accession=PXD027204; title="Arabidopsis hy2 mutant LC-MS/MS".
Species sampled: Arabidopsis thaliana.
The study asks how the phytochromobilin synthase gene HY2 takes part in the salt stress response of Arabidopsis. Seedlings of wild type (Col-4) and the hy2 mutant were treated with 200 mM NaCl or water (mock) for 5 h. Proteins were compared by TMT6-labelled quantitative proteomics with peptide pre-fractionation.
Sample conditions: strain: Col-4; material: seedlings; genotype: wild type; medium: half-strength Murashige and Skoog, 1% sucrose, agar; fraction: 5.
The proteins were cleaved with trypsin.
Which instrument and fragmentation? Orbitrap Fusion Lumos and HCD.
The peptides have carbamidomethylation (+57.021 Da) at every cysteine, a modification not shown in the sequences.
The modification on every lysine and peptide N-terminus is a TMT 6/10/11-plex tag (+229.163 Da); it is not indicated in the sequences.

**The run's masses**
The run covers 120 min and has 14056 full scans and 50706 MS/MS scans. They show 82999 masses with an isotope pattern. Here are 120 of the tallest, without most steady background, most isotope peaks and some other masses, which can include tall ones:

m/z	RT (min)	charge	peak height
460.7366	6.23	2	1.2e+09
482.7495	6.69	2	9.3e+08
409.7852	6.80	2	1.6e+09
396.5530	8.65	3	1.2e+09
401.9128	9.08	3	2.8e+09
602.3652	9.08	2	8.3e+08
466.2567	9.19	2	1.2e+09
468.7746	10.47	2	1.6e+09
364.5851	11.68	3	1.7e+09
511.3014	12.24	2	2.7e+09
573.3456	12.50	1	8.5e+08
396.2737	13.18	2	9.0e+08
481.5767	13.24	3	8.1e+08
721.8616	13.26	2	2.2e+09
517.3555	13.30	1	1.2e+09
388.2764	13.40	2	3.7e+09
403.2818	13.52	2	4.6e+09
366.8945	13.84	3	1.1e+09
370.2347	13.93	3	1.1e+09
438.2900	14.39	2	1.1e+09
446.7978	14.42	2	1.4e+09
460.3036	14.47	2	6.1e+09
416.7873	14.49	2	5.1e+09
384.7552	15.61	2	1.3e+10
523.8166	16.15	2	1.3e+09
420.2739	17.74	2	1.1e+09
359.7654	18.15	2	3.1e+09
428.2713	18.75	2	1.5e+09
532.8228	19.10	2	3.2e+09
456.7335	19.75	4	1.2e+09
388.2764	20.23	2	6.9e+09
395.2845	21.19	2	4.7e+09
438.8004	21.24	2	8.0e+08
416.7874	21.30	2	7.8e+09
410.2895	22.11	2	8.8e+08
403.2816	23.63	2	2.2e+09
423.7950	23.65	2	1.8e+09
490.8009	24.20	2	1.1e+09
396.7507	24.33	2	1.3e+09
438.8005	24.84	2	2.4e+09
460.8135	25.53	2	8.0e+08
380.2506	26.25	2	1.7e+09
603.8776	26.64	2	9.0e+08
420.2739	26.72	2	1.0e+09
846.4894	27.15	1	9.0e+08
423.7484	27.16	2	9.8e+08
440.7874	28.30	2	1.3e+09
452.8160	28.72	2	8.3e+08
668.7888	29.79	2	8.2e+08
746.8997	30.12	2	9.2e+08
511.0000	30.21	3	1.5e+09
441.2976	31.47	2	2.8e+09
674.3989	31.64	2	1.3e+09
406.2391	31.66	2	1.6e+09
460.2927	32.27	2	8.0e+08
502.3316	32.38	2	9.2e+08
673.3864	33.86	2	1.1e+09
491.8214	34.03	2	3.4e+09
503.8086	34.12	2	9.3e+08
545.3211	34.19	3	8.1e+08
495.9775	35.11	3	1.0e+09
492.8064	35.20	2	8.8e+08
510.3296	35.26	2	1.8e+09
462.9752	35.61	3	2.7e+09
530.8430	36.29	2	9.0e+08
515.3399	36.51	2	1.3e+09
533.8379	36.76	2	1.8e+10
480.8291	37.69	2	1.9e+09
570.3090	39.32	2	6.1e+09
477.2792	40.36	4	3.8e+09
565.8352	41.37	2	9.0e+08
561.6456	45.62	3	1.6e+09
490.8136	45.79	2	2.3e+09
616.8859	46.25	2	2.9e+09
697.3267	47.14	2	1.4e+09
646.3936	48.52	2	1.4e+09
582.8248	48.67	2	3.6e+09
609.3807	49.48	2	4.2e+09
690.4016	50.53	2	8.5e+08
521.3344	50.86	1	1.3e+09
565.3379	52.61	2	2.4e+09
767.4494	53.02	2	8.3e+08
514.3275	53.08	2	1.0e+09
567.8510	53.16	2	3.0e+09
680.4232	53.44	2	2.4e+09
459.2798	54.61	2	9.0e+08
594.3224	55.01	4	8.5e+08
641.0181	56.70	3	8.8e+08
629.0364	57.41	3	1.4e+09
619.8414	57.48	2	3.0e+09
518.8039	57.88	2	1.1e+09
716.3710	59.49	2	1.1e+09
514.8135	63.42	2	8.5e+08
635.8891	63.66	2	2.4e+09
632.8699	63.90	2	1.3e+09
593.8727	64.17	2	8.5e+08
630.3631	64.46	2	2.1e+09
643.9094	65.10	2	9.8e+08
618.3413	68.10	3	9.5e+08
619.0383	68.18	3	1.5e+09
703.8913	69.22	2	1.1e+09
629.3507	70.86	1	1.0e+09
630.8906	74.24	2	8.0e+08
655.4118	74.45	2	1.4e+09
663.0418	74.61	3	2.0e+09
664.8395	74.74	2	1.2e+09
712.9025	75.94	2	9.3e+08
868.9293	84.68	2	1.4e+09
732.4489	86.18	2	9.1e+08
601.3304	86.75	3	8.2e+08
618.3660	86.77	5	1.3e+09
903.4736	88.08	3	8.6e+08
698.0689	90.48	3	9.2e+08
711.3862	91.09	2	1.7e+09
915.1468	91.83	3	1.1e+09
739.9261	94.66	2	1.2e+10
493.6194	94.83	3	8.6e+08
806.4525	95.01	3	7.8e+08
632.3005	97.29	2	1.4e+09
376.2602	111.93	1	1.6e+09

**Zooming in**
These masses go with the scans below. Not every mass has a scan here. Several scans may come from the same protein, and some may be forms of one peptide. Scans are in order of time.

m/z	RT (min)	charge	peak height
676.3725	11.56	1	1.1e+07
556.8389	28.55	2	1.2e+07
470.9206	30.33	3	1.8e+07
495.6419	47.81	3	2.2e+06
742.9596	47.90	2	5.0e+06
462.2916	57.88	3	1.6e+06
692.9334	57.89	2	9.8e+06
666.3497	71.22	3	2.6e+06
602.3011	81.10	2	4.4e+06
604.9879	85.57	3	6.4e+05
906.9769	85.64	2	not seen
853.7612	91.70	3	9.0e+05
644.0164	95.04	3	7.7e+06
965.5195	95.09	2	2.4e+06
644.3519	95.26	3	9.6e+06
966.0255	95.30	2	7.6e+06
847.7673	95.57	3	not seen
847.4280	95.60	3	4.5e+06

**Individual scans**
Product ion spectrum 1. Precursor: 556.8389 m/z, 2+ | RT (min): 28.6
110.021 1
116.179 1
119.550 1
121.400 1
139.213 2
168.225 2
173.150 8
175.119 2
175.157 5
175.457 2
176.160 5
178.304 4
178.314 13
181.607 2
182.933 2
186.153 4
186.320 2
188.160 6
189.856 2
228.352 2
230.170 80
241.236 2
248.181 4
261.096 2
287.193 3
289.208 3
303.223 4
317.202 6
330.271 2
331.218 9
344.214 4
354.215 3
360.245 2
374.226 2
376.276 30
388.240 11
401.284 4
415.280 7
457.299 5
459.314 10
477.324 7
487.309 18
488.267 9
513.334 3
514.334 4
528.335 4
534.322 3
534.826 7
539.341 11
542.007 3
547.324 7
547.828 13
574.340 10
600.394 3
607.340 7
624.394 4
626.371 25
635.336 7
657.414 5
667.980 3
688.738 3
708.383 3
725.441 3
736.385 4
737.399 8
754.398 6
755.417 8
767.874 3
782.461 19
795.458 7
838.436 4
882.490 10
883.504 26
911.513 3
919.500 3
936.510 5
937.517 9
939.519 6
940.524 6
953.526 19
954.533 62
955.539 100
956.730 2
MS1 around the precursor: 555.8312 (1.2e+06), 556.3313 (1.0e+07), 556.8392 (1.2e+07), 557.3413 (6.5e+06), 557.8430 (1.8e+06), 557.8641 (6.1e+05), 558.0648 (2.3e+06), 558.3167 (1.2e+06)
Candidate: none found

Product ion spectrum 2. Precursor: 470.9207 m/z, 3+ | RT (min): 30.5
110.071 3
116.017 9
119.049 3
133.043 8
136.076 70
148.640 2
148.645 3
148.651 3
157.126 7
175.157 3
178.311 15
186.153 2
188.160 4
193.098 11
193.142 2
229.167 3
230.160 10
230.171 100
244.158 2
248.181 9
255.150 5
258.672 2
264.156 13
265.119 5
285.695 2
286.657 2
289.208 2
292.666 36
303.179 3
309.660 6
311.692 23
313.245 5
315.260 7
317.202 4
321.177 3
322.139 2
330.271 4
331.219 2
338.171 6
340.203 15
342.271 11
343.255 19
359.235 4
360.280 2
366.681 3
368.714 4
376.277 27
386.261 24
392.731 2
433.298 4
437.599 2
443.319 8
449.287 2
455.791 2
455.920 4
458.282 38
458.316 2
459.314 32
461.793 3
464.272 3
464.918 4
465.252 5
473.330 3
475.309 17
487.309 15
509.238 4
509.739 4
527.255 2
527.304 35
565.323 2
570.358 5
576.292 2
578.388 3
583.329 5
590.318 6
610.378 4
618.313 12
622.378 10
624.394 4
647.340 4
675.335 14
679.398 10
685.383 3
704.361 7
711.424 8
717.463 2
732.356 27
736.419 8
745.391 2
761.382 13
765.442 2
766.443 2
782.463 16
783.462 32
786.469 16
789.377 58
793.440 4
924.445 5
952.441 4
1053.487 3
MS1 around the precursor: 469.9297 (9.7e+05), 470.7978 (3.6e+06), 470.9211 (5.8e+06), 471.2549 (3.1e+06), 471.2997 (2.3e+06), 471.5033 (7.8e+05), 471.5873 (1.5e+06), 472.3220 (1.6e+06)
Candidate: no reliable match

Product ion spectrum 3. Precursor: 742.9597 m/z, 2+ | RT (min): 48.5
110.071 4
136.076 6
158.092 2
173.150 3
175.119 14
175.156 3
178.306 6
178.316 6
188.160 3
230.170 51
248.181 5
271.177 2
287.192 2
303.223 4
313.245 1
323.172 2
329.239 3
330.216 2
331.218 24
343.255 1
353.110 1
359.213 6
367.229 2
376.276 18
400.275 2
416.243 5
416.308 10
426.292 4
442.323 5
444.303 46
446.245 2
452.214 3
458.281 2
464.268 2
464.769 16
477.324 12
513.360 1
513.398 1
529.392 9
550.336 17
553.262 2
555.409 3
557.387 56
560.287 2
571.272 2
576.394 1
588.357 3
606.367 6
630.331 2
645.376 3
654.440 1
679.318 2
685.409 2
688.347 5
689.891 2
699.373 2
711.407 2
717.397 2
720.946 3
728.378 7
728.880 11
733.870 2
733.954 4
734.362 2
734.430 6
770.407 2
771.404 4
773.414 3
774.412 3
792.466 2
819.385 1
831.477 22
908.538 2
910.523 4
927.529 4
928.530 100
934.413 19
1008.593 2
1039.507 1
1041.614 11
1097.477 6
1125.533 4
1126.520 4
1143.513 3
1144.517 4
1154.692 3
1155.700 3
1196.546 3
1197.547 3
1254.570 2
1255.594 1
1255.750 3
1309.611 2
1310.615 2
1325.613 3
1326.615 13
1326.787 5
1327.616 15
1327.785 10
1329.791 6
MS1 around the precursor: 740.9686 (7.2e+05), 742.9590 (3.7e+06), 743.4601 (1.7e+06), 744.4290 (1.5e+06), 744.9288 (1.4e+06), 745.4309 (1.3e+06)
Candidate: TILPPQETK (99%)
Protein: Palmitoyl-protein thioesterase 1 (Q8LAH5)
Peaks accounted for: 376.276: y1 +K, 477.324: y2 +T, 606.367: y3 +E, 734.430: y4 +Q, 831.477: y5 +P, 416.243: y5(2+), 928.530: y6 +P, 464.769: y6(2+), 1041.614: y7 +L, 1154.692: y8 +I, 331.218: b1 +T, 444.303: b2 +I, 557.387: b3 +L, 654.440: b4 +P, 1008.593: b7 +PQE, 588.357: y3-H2O, 717.397: y4-NH3, 910.523: y6-H2O, 426.292: b2-H2O, 303.223: a1, 416.308: a2, 529.392: a3, 733.954: prec-H2O(2+), 323.172: PPQ internal, 452.214: PPQE internal, 553.262: PPQET internal, 230.170: intact tag, 1155.700: y8 M+1
Probable second peptide in the scan: ESNQMDYVIR (2+), giving 175.119: y1, 446.245: b2, 550.336: y4, 560.287: b3, 688.347: b4, 819.385: b5, 934.413: b6, 1097.477: b7, 1125.533: y9, 1196.546: b8

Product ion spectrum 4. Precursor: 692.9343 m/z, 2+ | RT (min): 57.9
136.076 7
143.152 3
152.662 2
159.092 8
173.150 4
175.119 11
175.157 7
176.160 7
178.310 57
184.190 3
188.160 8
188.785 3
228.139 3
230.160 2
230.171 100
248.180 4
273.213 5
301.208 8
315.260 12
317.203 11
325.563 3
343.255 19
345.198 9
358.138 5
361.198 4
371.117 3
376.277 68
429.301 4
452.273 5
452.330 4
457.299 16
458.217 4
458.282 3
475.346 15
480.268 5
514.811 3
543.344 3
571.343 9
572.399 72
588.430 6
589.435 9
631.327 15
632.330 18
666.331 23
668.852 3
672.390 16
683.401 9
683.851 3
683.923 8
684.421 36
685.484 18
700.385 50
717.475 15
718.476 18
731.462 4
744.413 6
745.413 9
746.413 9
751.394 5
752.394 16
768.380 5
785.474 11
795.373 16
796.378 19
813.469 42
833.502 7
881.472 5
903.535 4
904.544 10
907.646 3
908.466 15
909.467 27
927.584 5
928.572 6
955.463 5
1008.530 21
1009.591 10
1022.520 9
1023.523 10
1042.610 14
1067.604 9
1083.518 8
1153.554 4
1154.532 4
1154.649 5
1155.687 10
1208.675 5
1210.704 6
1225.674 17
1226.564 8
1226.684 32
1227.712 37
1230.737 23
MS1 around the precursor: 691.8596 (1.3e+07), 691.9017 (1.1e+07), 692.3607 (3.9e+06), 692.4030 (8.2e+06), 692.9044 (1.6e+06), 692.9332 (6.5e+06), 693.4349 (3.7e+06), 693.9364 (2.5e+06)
Candidate: LNNELPVK (99%)
Protein: Palmitoyl-protein thioesterase 1 (Q8LAH5)
Peaks accounted for: 376.277: y1 +K, 475.346: y2 +V, 572.399: y3 +P, 685.484: y4 +L, 928.572: y6 +NE, 1042.610: y7 +N, 343.255: b1 +L, 457.299: b2 +N, 571.343: b3 +N, 700.385: b4 +E, 813.469: b5 +L, 1009.591: b7 +PV, 315.260: a1, 429.301: a2, 543.344: a3, 672.390: a4, 785.474: a5, 683.923: prec-H2O(2+), 684.421: prec-NH3(2+), 358.138: NNE internal, 230.171: intact tag

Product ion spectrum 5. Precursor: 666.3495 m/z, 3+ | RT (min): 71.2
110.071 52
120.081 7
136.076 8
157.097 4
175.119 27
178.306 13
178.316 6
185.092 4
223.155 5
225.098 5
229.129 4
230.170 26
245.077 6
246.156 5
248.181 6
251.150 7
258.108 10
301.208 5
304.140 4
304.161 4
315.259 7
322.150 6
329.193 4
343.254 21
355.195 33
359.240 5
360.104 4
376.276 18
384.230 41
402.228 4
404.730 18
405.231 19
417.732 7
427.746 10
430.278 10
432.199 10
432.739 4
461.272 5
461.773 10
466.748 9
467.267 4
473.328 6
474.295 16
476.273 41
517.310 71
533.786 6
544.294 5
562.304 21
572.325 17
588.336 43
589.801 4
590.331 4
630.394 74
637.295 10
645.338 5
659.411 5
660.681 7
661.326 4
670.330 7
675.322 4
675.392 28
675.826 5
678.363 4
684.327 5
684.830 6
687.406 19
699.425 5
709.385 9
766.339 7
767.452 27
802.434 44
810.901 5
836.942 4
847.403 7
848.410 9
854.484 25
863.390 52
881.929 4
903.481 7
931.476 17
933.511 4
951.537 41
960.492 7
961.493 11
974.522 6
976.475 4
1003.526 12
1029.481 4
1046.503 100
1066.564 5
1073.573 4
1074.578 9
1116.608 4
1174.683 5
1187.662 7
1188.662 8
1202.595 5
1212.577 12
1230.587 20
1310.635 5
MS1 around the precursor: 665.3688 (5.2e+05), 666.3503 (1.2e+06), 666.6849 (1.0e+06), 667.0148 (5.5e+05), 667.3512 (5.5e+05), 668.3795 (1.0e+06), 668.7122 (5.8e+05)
Candidate: LMNVDEDPSHLSAIAR (99%)
Protein: Diphosphomevalonate decarboxylase MVD2, peroxisomal (MVD2, F4JCU3)
Peaks accounted for: 175.119: y1 +R, 246.156: y2 +A, 359.240: y3 +I, 430.278: y4 +A, 517.310: y5 +S, 630.394: y6 +L, 767.452: y7 +H, 384.230: y7(2+), 854.484: y8 +S, 427.746: y8(2+), 951.537: y9 +P, 476.273: y9(2+), 1066.564: y10 +D, 533.786: y10(2+), 1310.635: y12 +DE, 343.254: b1 +L, 474.295: b2 +M, 588.336: b3 +N, 687.406: b4 +V, 802.434: b5 +D, 931.476: b6 +E, 1046.503: b7 +D, 1230.587: b9 +PS, 684.327: b10(2+) +H, 229.129: y2-NH3, 467.267: y9-H2O(2+), 1029.481: b7-NH3, 1212.577: b9-H2O, 675.322: b10-H2O(2+), 810.901: b13-H2O(2+), 315.259: a1, 659.411: a4, 903.481: a6, 1202.595: a9, 157.097: PS-CO internal, 185.092: PS internal, 223.155: HL-CO internal, 225.098: SH internal, 245.077: DE internal, 251.150: HL internal, 304.140: PSH-H2O internal, 322.150: PSH internal, 360.104: DED internal, 110.071: imm. H, 230.170: intact tag, 675.826: b10-H2O(2+) M+1, 684.830: b10(2+) M+1
Probable second peptide in the scan: NVEHVLILSGDHLYR (3+), giving 572.325: b3, 709.385: b4, 847.403: y7, 960.492: y8, 1073.573: y9

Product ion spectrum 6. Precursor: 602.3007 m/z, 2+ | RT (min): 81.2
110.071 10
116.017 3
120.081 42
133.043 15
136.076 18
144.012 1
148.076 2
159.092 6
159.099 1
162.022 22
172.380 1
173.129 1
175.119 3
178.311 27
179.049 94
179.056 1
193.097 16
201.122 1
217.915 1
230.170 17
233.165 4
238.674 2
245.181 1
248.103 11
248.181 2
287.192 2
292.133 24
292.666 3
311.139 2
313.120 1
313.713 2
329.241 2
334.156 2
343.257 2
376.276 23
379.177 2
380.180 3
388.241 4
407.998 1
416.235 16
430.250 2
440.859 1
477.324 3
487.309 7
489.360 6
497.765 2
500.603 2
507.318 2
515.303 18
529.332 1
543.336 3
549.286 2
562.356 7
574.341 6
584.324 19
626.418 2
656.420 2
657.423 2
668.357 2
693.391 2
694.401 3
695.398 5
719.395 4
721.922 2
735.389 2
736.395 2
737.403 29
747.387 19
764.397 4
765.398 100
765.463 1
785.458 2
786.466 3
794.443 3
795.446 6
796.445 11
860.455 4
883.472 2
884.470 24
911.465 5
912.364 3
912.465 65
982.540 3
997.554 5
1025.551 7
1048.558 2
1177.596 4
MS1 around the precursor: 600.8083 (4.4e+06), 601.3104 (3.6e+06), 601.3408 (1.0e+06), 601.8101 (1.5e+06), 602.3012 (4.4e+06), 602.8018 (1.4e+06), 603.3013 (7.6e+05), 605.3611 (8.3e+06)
Candidate: GEVSYFIC (98%)
Protein: Diphosphomevalonate decarboxylase MVD2, peroxisomal (MVD2, F4JCU3) (or a close relative)
Peaks accounted for: 179.049: y1 +C, 292.133: y2 +I, 287.192: b1 +G, 416.235: b2 +E, 515.303: b3 +V, 765.398: b5 +SY, 912.465: b6 +F, 1025.551: b7 +I, 584.324: b4-H2O, 747.387: b5-H2O, 388.241: a2, 487.309: a3, 737.403: a5, 884.470: a6, 997.554: a7, 311.139: YF internal, 120.081: imm. F, 133.043: imm. C(cam), 136.076: imm. Y, 230.170: intact tag

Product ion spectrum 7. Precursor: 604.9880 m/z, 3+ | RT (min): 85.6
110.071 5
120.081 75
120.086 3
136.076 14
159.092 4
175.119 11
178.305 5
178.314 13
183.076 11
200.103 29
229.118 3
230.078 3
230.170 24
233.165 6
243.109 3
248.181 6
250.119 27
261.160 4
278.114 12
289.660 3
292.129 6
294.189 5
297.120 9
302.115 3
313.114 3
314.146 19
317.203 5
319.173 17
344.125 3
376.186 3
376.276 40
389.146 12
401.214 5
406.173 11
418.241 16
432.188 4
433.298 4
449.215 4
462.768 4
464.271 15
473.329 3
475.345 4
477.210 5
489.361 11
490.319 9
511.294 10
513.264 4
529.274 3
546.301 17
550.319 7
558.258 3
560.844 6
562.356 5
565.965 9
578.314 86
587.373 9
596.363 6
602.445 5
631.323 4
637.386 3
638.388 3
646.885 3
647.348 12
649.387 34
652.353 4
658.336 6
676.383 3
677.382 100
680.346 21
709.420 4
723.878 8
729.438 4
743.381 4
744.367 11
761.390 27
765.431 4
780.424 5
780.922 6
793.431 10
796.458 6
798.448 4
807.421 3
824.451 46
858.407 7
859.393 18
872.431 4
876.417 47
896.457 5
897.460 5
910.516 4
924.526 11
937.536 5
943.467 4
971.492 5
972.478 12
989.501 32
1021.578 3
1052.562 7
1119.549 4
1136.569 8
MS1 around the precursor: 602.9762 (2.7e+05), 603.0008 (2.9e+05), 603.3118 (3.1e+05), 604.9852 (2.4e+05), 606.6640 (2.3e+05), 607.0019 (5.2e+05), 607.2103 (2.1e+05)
Candidate: SFNVFLDNTQVGSR (99%)
Protein: Malectin-like domain-containing protein (At3g46280, A0A654FD87)
Peaks accounted for: 175.119: y1 +R, 319.173: y3 +GS, 418.241: y4 +V, 546.301: y5 +Q, 647.348: y6 +T, 761.390: y7 +N, 876.417: y8 +D, 989.501: y9 +L, 1136.569: y10 +F, 317.203: b1 +S, 464.271: b2 +F, 578.314: b3 +N, 677.382: b4 +V, 824.451: b5 +F, 937.536: b6 +L, 1052.562: b7 +D, 401.214: y4-NH3, 529.274: y5-NH3, 743.381: y7-H2O, 744.367: y7-NH3, 858.407: y8-H2O, 859.393: y8-NH3, 971.492: y9-H2O, 972.478: y9-NH3, 1119.549: y10-NH3, 807.421: b5-NH3, 550.319: a3, 649.387: a4, 796.458: a5, 229.118: LD internal, 230.078: DN internal, 233.165: FL-CO internal, 261.160: FL internal, 376.186: FLD internal, 120.081: imm. F, 230.170: intact tag

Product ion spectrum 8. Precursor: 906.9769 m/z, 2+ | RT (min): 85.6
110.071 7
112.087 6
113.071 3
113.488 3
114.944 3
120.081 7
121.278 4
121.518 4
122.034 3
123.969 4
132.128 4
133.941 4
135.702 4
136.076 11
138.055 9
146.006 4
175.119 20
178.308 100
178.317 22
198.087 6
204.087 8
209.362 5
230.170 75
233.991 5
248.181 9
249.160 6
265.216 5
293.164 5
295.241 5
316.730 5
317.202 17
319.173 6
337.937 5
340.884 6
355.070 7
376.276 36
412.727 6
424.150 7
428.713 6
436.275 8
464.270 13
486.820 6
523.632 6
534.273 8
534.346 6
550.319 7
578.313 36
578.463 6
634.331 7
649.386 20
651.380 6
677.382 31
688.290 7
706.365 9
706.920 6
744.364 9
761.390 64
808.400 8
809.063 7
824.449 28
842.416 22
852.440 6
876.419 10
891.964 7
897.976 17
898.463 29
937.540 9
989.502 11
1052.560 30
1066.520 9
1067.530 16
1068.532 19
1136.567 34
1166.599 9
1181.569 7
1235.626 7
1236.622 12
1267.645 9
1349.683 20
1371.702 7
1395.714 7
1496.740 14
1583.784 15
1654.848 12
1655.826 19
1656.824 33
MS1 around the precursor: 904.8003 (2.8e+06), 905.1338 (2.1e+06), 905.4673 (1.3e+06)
The same neutral mass as scan 7, in a different charge state and at about the same time. Recurring here: scan 7's b6, b7, y1, y3, y7, y8, y9 and y10.
Candidate: SFNVFLDNTQVGSR (99%)
Protein: Malectin-like domain-containing protein (At3g46280, A0A654FD87)
Peaks accounted for: 175.119: y1 +R, 319.173: y3 +GS, 761.390: y7, 876.419: y8 +D, 989.502: y9 +L, 1136.567: y10 +F, 1235.626: y11 +V, 1349.683: y12 +N, 1496.740: y13 +F, 317.202: b1 +S, 464.270: b2 +F, 578.313: b3 +N, 677.382: b4 +V, 824.449: b5 +F, 937.540: b6 +L, 1052.560: b7 +D, 1166.599: b8 +N, 1267.645: b9 +T, 1395.714: b10 +Q, 744.364: y7-NH3, 436.275: a2, 550.319: a3, 649.386: a4, 897.976: prec-H2O(2+), 898.463: prec-NH3(2+), 112.087: imm. R-NH3, 120.081: imm. F, 230.170: intact tag

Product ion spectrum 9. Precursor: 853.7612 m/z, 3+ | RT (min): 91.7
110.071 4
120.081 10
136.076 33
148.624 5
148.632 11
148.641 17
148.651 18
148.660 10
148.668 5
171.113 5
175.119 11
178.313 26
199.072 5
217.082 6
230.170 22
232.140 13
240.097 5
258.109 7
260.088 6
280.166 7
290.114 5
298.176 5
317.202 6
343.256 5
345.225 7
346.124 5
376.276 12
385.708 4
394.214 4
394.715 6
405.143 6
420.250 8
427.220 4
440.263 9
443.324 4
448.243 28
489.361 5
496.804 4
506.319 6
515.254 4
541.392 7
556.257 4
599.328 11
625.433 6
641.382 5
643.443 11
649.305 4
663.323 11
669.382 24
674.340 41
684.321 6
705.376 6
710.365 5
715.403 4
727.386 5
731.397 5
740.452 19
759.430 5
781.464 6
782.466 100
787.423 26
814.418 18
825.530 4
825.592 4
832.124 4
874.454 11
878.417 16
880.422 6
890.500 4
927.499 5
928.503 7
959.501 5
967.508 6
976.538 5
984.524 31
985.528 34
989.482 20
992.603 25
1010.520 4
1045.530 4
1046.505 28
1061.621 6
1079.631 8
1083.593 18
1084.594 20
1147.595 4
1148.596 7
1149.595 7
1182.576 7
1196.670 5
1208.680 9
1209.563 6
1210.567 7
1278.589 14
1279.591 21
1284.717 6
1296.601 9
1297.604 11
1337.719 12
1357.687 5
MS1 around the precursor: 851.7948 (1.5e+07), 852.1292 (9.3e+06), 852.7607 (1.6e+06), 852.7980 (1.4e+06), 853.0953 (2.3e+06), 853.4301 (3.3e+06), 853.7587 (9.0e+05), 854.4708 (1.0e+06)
Candidate: SMPELSDGYSIVGLSQGNM(+15.99)IGR isolated at M+3 (99%)
Protein: Palmitoyl-protein thioesterase 1 (Q8LAH5)
Peaks accounted for: 175.119: y1 +R, 232.140: y2 +G, 345.225: y3 +I, 663.323: y6 +GNM(+15.99), 878.417: y8 +SQ, 1147.595: y11 +VGL, 317.202: b1 +S, 448.243: b2 +M, 674.340: b4 +PE, 787.423: b5 +L, 874.454: b6 +S, 989.482: b7 +D, 1046.505: b8 +G, 1209.563: b9 +Y, 1296.601: b10 +S, 599.328: y6-CH4SO, 727.386: y7-CH4SO, 814.418: y8-CH4SO, 927.499: y9-CH4SO, 984.524: y10-CH4SO, 1083.593: y11-CH4SO, 1196.670: y12-CH4SO, 1278.589: b10-H2O, 420.250: a2, 759.430: a5, 260.088: SDG internal, 427.220: PELS internal, 136.076: imm. Y, 230.170: intact tag, 928.503: y9-CH4SO M+1, 985.528: y10-CH4SO M+1, 1084.594: y11-CH4SO M+1, 1148.596: y11 M+1, 1149.595: y11 M+2, 1210.567: b9 M+1, 1279.591: b10-H2O M+1, 1297.604: b10 M+1

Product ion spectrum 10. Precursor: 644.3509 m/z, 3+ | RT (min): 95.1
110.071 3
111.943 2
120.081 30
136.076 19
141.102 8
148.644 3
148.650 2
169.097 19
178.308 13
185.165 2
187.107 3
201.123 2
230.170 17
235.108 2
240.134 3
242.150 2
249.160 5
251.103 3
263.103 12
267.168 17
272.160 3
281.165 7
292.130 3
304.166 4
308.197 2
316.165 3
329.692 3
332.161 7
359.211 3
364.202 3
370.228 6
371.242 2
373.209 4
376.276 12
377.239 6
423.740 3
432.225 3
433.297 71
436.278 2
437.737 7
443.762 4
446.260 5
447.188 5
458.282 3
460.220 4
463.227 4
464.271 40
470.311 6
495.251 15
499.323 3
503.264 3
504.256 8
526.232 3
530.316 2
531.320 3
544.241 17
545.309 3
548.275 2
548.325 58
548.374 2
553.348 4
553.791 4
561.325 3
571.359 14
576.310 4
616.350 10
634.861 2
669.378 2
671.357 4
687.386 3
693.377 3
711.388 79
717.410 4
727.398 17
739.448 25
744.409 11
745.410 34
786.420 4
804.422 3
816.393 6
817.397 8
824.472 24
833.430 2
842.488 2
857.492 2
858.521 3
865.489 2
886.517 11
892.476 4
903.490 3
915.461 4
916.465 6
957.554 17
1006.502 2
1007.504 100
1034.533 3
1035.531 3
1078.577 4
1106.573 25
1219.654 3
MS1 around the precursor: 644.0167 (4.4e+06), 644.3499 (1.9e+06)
Candidate: FSPPSFDVIYDGK isolated at M+1 (99%)
Protein: Malectin-like domain-containing protein (At3g46280, A0A654FD87)
Peaks accounted for: 376.276: y1 +K, 433.297: y2 +G, 548.325: y3 +D, 711.388: y4 +Y, 824.472: y5 +I, 377.239: b1 +F, 464.271: b2 +S, 561.325: b3 +P, 745.410: b5 +PS, 892.476: b6 +F, 1007.504: b7 +D, 1106.573: b8 +V, 1219.654: b9 +I, 530.316: y3-H2O, 693.377: y4-H2O, 446.260: b2-H2O, 727.398: b5-H2O, 436.278: a2, 717.410: a5, 1078.577: a8, 235.108: SF internal, 263.103: FD internal, 332.161: PSF internal, 447.188: PSFD internal, 544.241: PPSFD internal, 120.081: imm. F, 136.076: imm. Y, 230.170: intact tag, 531.320: y3-H2O M+1

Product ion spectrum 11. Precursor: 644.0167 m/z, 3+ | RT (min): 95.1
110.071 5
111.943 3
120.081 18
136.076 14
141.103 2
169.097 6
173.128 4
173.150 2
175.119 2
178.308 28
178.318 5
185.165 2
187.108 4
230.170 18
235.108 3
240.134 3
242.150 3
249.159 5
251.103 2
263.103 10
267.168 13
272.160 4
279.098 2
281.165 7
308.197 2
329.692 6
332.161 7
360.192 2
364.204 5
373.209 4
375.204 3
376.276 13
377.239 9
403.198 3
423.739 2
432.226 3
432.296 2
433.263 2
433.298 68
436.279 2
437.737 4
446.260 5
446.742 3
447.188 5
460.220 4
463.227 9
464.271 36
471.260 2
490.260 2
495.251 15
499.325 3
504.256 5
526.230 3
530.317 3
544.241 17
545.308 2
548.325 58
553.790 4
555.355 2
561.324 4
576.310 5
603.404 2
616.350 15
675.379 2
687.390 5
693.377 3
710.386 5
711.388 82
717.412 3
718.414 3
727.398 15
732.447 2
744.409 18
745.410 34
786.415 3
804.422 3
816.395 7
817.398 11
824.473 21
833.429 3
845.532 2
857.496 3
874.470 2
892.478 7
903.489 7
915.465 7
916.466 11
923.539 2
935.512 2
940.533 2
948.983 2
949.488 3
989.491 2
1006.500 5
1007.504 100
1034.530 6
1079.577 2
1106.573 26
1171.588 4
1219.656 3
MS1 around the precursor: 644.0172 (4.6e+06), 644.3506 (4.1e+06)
Candidate: FSPPSFDVIYDGK (99%)
Protein: Malectin-like domain-containing protein (At3g46280, A0A654FD87)
Peaks accounted for: 376.276: y1 +K, 433.298: y2 +G, 548.325: y3 +D, 711.388: y4 +Y, 824.473: y5 +I, 923.539: y6 +V, 377.239: b1 +F, 464.271: b2 +S, 561.324: b3 +P, 745.410: b5 +PS, 892.478: b6 +F, 1007.504: b7 +D, 1106.573: b8 +V, 1219.656: b9 +I, 530.317: y3-H2O, 693.377: y4-H2O, 446.260: b2-H2O, 727.398: b5-H2O, 874.470: b6-H2O, 989.491: b7-H2O, 436.279: a2, 717.412: a5, 235.108: SF internal, 251.103: YD-CO internal, 263.103: FD internal, 279.098: YD internal, 332.161: PSF internal, 447.188: PSFD internal, 544.241: PPSFD internal, 120.081: imm. F, 136.076: imm. Y, 230.170: intact tag

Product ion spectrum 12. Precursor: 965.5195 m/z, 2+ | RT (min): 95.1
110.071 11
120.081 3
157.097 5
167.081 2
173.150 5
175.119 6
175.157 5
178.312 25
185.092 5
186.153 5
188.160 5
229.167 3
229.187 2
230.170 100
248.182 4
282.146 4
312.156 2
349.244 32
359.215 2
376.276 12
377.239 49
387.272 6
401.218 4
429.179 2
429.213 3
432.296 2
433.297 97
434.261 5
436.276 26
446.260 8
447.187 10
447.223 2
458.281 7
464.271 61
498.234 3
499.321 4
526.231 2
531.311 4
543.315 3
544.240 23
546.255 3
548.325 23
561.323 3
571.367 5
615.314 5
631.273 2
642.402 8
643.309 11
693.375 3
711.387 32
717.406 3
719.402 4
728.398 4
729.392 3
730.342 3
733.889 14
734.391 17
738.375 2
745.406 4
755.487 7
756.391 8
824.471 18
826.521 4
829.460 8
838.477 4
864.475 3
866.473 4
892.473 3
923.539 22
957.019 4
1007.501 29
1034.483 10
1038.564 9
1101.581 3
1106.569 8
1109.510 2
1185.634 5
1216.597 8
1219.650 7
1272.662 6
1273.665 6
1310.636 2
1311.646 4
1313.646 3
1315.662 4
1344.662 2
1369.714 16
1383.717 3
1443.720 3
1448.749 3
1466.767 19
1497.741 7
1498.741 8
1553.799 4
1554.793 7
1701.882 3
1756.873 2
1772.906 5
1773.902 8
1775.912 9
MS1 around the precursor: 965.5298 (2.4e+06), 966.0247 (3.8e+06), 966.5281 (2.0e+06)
The same neutral mass as scan 11, at another charge and at about the same time. The peaks in common include scan 11's b8, b9, y1, y2, y3, y4, y5 and y6.
Candidate: FSPPSFDVIYDGK (99%)
Protein: Malectin-like domain-containing protein (At3g46280, A0A654FD87)
Peaks accounted for: 376.276: y1 +K, 433.297: y2 +G, 548.325: y3 +D, 711.387: y4 +Y, 824.471: y5 +I, 923.539: y6 +V, 1038.564: y7 +D, 1185.634: y8 +F, 1272.662: y9 +S, 1369.714: y10 +P, 1466.767: y11 +P, 733.889: y11(2+), 1553.799: y12 +S, 377.239: b1 +F, 464.271: b2 +S, 561.323: b3 +P, 745.406: b5 +PS, 892.473: b6 +F, 1007.501: b7 +D, 1106.569: b8 +V, 1219.650: b9 +I, 1497.741: b11 +YD, 693.375: y4-H2O, 1448.749: y11-H2O, 446.260: b2-H2O, 543.315: b3-H2O, 349.244: a1, 436.276: a2, 864.475: a6, 957.019: prec-NH3(2+), 157.097: SP-CO internal, 167.081: SP-H2O internal, 185.092: SP internal, 282.146: SPP internal, 429.213: PPSF internal, 447.187: PSFD internal, 544.240: PPSFD internal, 546.255: PSFDV internal, 643.309: PPSFDV internal, 120.081: imm. F, 230.170: intact tag, 734.391: y11(2+) M+1, 1273.665: y9 M+1, 1498.741: b11 M+1, 1554.793: y12 M+1

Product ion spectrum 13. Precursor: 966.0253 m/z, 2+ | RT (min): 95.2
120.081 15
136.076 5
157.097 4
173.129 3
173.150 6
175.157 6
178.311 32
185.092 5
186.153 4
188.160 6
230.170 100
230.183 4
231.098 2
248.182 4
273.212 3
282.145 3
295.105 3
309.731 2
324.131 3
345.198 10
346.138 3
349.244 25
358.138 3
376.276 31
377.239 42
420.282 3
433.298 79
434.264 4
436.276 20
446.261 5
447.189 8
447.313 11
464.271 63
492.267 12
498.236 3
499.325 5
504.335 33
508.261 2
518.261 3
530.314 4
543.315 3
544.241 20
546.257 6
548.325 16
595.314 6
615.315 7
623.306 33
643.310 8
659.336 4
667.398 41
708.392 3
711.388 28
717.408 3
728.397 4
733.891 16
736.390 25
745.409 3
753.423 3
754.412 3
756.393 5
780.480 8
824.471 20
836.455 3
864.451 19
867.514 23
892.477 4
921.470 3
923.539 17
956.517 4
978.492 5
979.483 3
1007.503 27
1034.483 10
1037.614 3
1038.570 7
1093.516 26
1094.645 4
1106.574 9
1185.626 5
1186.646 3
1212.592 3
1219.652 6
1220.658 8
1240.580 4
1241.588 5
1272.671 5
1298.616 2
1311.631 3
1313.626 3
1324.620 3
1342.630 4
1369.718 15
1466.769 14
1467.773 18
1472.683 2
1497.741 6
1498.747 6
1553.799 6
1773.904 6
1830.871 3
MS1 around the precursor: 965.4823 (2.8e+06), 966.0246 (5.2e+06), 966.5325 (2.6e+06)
Candidate: FSPPSFDVIYDGK isolated at M+1 (99%)
Protein: Malectin-like domain-containing protein (At3g46280, A0A654FD87)
Peaks accounted for: 376.276: y1 +K, 433.298: y2 +G, 548.325: y3 +D, 711.388: y4 +Y, 824.471: y5 +I, 923.539: y6 +V, 1038.570: y7 +D, 1185.626: y8 +F, 1272.671: y9 +S, 1369.718: y10 +P, 1466.769: y11 +P, 733.891: y11(2+), 1553.799: y12 +S, 377.239: b1 +F, 464.271: b2 +S, 745.409: b5 +PPS, 892.477: b6 +F, 1007.503: b7 +D, 1106.574: b8 +V, 1219.652: b9 +I, 1497.741: b11 +YD, 530.314: y3-H2O, 446.261: b2-H2O, 543.315: b3-H2O, 349.244: a1, 436.276: a2, 956.517: prec-H2O(2+), 157.097: SP-CO internal, 185.092: SP internal, 282.145: SPP internal, 447.189: PSFD internal, 544.241: PPSFD internal, 546.257: PSFDV internal, 643.310: PPSFDV internal, 659.336: PSFDVI internal, 120.081: imm. F, 136.076: imm. Y, 230.170: intact tag, 1220.658: b9 M+1, 1467.773: y11 M+1, 1498.747: b11 M+1

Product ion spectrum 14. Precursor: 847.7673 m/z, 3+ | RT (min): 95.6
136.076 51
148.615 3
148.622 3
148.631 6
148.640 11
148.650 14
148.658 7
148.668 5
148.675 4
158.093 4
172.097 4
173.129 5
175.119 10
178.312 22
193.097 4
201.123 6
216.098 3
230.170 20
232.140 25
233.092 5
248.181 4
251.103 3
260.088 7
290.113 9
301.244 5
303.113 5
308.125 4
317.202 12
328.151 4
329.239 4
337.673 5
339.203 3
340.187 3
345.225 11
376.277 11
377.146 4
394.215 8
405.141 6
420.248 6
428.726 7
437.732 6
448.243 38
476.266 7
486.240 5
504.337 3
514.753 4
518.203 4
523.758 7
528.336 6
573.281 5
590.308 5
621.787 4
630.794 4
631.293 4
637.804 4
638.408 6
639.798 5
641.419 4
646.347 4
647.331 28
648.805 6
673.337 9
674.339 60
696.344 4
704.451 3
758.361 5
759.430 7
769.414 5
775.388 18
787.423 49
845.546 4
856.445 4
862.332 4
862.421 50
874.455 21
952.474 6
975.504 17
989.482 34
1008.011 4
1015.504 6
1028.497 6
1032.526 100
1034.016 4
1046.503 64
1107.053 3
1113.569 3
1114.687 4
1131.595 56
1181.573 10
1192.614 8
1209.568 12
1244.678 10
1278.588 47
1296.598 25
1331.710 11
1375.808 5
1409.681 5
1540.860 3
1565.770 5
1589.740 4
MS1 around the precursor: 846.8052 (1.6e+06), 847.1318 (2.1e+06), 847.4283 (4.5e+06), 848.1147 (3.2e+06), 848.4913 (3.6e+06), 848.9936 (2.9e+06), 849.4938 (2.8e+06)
Candidate: SMPELSDGYSIVGLSQGNMIGR isolated at M+1 (99%)
Protein: Palmitoyl-protein thioesterase 1 (Q8LAH5)
Peaks accounted for: 175.119: y1 +R, 232.140: y2 +G, 345.225: y3 +I, 476.266: y4 +M, 590.308: y5 +N, 647.331: y6 +G, 775.388: y7 +Q, 862.421: y8 +S, 975.504: y9 +L, 1032.526: y10 +G, 1131.595: y11 +V, 1244.678: y12 +I, 1331.710: y13 +S, 317.202: b1 +S, 448.243: b2 +M, 674.339: b4 +PE, 787.423: b5 +L, 874.455: b6 +S, 989.482: b7 +D, 1046.503: b8 +G, 1209.568: b9 +Y, 1296.598: b10 +S, 1409.681: b11 +I, 1565.770: b13 +VG, 158.093: y1-NH3, 573.281: y5-NH3, 758.361: y7-NH3, 1015.504: y10-NH3, 769.414: b5-H2O, 856.445: b6-H2O, 1028.497: b8-H2O, 1278.588: b10-H2O, 420.248: a2, 646.347: a4, 759.430: a5, 1181.573: a9, 173.129: LS-CO internal, 201.123: LS internal, 216.098: SQ internal, 233.092: YS-H2O internal, 251.103: YS internal, 260.088: SDG internal, 290.113: GYS-H2O internal, 303.113: GNM internal, 308.125: GYS internal, 340.187: PEL internal, 136.076: imm. Y, 230.170: intact tag

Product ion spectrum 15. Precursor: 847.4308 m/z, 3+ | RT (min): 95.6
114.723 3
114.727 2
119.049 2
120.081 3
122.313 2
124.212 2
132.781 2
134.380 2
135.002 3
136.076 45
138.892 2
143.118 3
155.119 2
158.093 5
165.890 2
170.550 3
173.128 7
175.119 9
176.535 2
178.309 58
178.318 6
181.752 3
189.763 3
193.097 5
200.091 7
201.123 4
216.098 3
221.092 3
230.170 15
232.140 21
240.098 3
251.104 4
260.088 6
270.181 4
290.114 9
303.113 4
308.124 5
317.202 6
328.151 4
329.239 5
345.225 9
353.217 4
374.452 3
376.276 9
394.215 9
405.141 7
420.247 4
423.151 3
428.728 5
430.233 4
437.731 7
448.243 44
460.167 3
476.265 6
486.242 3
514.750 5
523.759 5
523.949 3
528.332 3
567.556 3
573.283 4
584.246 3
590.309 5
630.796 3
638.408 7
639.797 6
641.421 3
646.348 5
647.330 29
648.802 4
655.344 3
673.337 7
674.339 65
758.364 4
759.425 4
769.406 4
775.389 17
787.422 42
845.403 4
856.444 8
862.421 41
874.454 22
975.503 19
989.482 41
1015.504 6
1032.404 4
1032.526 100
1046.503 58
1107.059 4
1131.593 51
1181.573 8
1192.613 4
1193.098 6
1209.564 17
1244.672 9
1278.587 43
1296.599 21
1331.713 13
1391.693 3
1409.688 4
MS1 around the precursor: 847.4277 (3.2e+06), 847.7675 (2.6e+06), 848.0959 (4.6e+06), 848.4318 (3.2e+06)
Candidate: SMPELSDGYSIVGLSQGNMIGR (99%)
Protein: Palmitoyl-protein thioesterase 1 (Q8LAH5)
Peaks accounted for: 175.119: y1 +R, 232.140: y2 +G, 345.225: y3 +I, 476.265: y4 +M, 590.309: y5 +N, 647.330: y6 +G, 775.389: y7 +Q, 862.421: y8 +S, 975.503: y9 +L, 1032.526: y10 +G, 1131.593: y11 +V, 1244.672: y12 +I, 1331.713: y13 +S, 317.202: b1 +S, 448.243: b2 +M, 674.339: b4 +PE, 787.422: b5 +L, 874.454: b6 +S, 989.482: b7 +D, 1046.503: b8 +G, 1209.564: b9 +Y, 1296.599: b10 +S, 1409.688: b11 +I, 158.093: y1-NH3, 573.283: y5-NH3, 758.364: y7-NH3, 1015.504: y10-NH3, 430.233: b2-H2O, 769.406: b5-H2O, 856.444: b6-H2O, 1278.587: b10-H2O, 420.247: a2, 646.348: a4, 759.425: a5, 1181.573: a9, 173.128: LS-CO internal, 193.097: GY-CO internal, 201.123: LS internal, 216.098: SQ internal, 221.092: GY internal, 251.104: YS internal, 260.088: SDG internal, 270.181: IVG internal, 290.114: GYS-H2O internal, 303.113: GNM internal, 308.124: GYS internal, 423.151: SDGY internal, 136.076: imm. Y, 230.170: intact tag

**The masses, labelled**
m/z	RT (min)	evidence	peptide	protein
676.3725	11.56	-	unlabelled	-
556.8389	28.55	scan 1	unlabelled	-
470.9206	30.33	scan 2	unlabelled	-
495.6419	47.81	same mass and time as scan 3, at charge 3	TILPPQETK	Palmitoyl-protein thioesterase 1 (Q8LAH5)
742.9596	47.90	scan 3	TILPPQETK	Palmitoyl-protein thioesterase 1 (Q8LAH5)
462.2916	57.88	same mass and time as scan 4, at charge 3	LNNELPVK	Palmitoyl-protein thioesterase 1 (Q8LAH5)
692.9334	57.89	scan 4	LNNELPVK	Palmitoyl-protein thioesterase 1 (Q8LAH5)
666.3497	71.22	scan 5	LMNVDEDPSHLSAIAR	MVD2
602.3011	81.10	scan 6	GEVSYFIC	MVD2 (or a close relative)
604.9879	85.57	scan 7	SFNVFLDNTQVGSR	Malectin-like domain-containing protein (A0A654FD87)
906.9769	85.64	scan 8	SFNVFLDNTQVGSR	Malectin-like domain-containing protein (A0A654FD87)
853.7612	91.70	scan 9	SMPELSDGYSIVGLSQGNM(+15.99)IGR isolated at M+3	Palmitoyl-protein thioesterase 1 (Q8LAH5)
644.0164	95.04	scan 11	FSPPSFDVIYDGK	Malectin-like domain-containing protein (A0A654FD87)
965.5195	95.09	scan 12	FSPPSFDVIYDGK	Malectin-like domain-containing protein (A0A654FD87)
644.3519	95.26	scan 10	FSPPSFDVIYDGK isolated at M+1	Malectin-like domain-containing protein (A0A654FD87)
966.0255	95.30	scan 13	FSPPSFDVIYDGK isolated at M+1	Malectin-like domain-containing protein (A0A654FD87)
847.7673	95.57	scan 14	SMPELSDGYSIVGLSQGNMIGR isolated at M+1	Palmitoyl-protein thioesterase 1 (Q8LAH5)
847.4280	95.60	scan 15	SMPELSDGYSIVGLSQGNMIGR	Palmitoyl-protein thioesterase 1 (Q8LAH5)

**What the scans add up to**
- Scans 3, 4, 9, 14 and 15: 3 peptides of Palmitoyl-protein thioesterase 1 (Q8LAH5). These scans cover residues 85-106, 188-195 and 238-246 of its 338 residues.
- Scans 5 and 6: 2 peptides of Diphosphomevalonate decarboxylase MVD2, peroxisomal (MVD2, F4JCU3). These scans cover residues 143-158 and 386-393 of its 419 residues. 1 of the peptides could also come from a close relative.
- Scans 7, 8, 10, 11, 12 and 13: 2 peptides of Malectin-like domain-containing protein (At3g46280, A0A654FD87). These scans cover residues 106-118 and 288-301 of its 471 residues.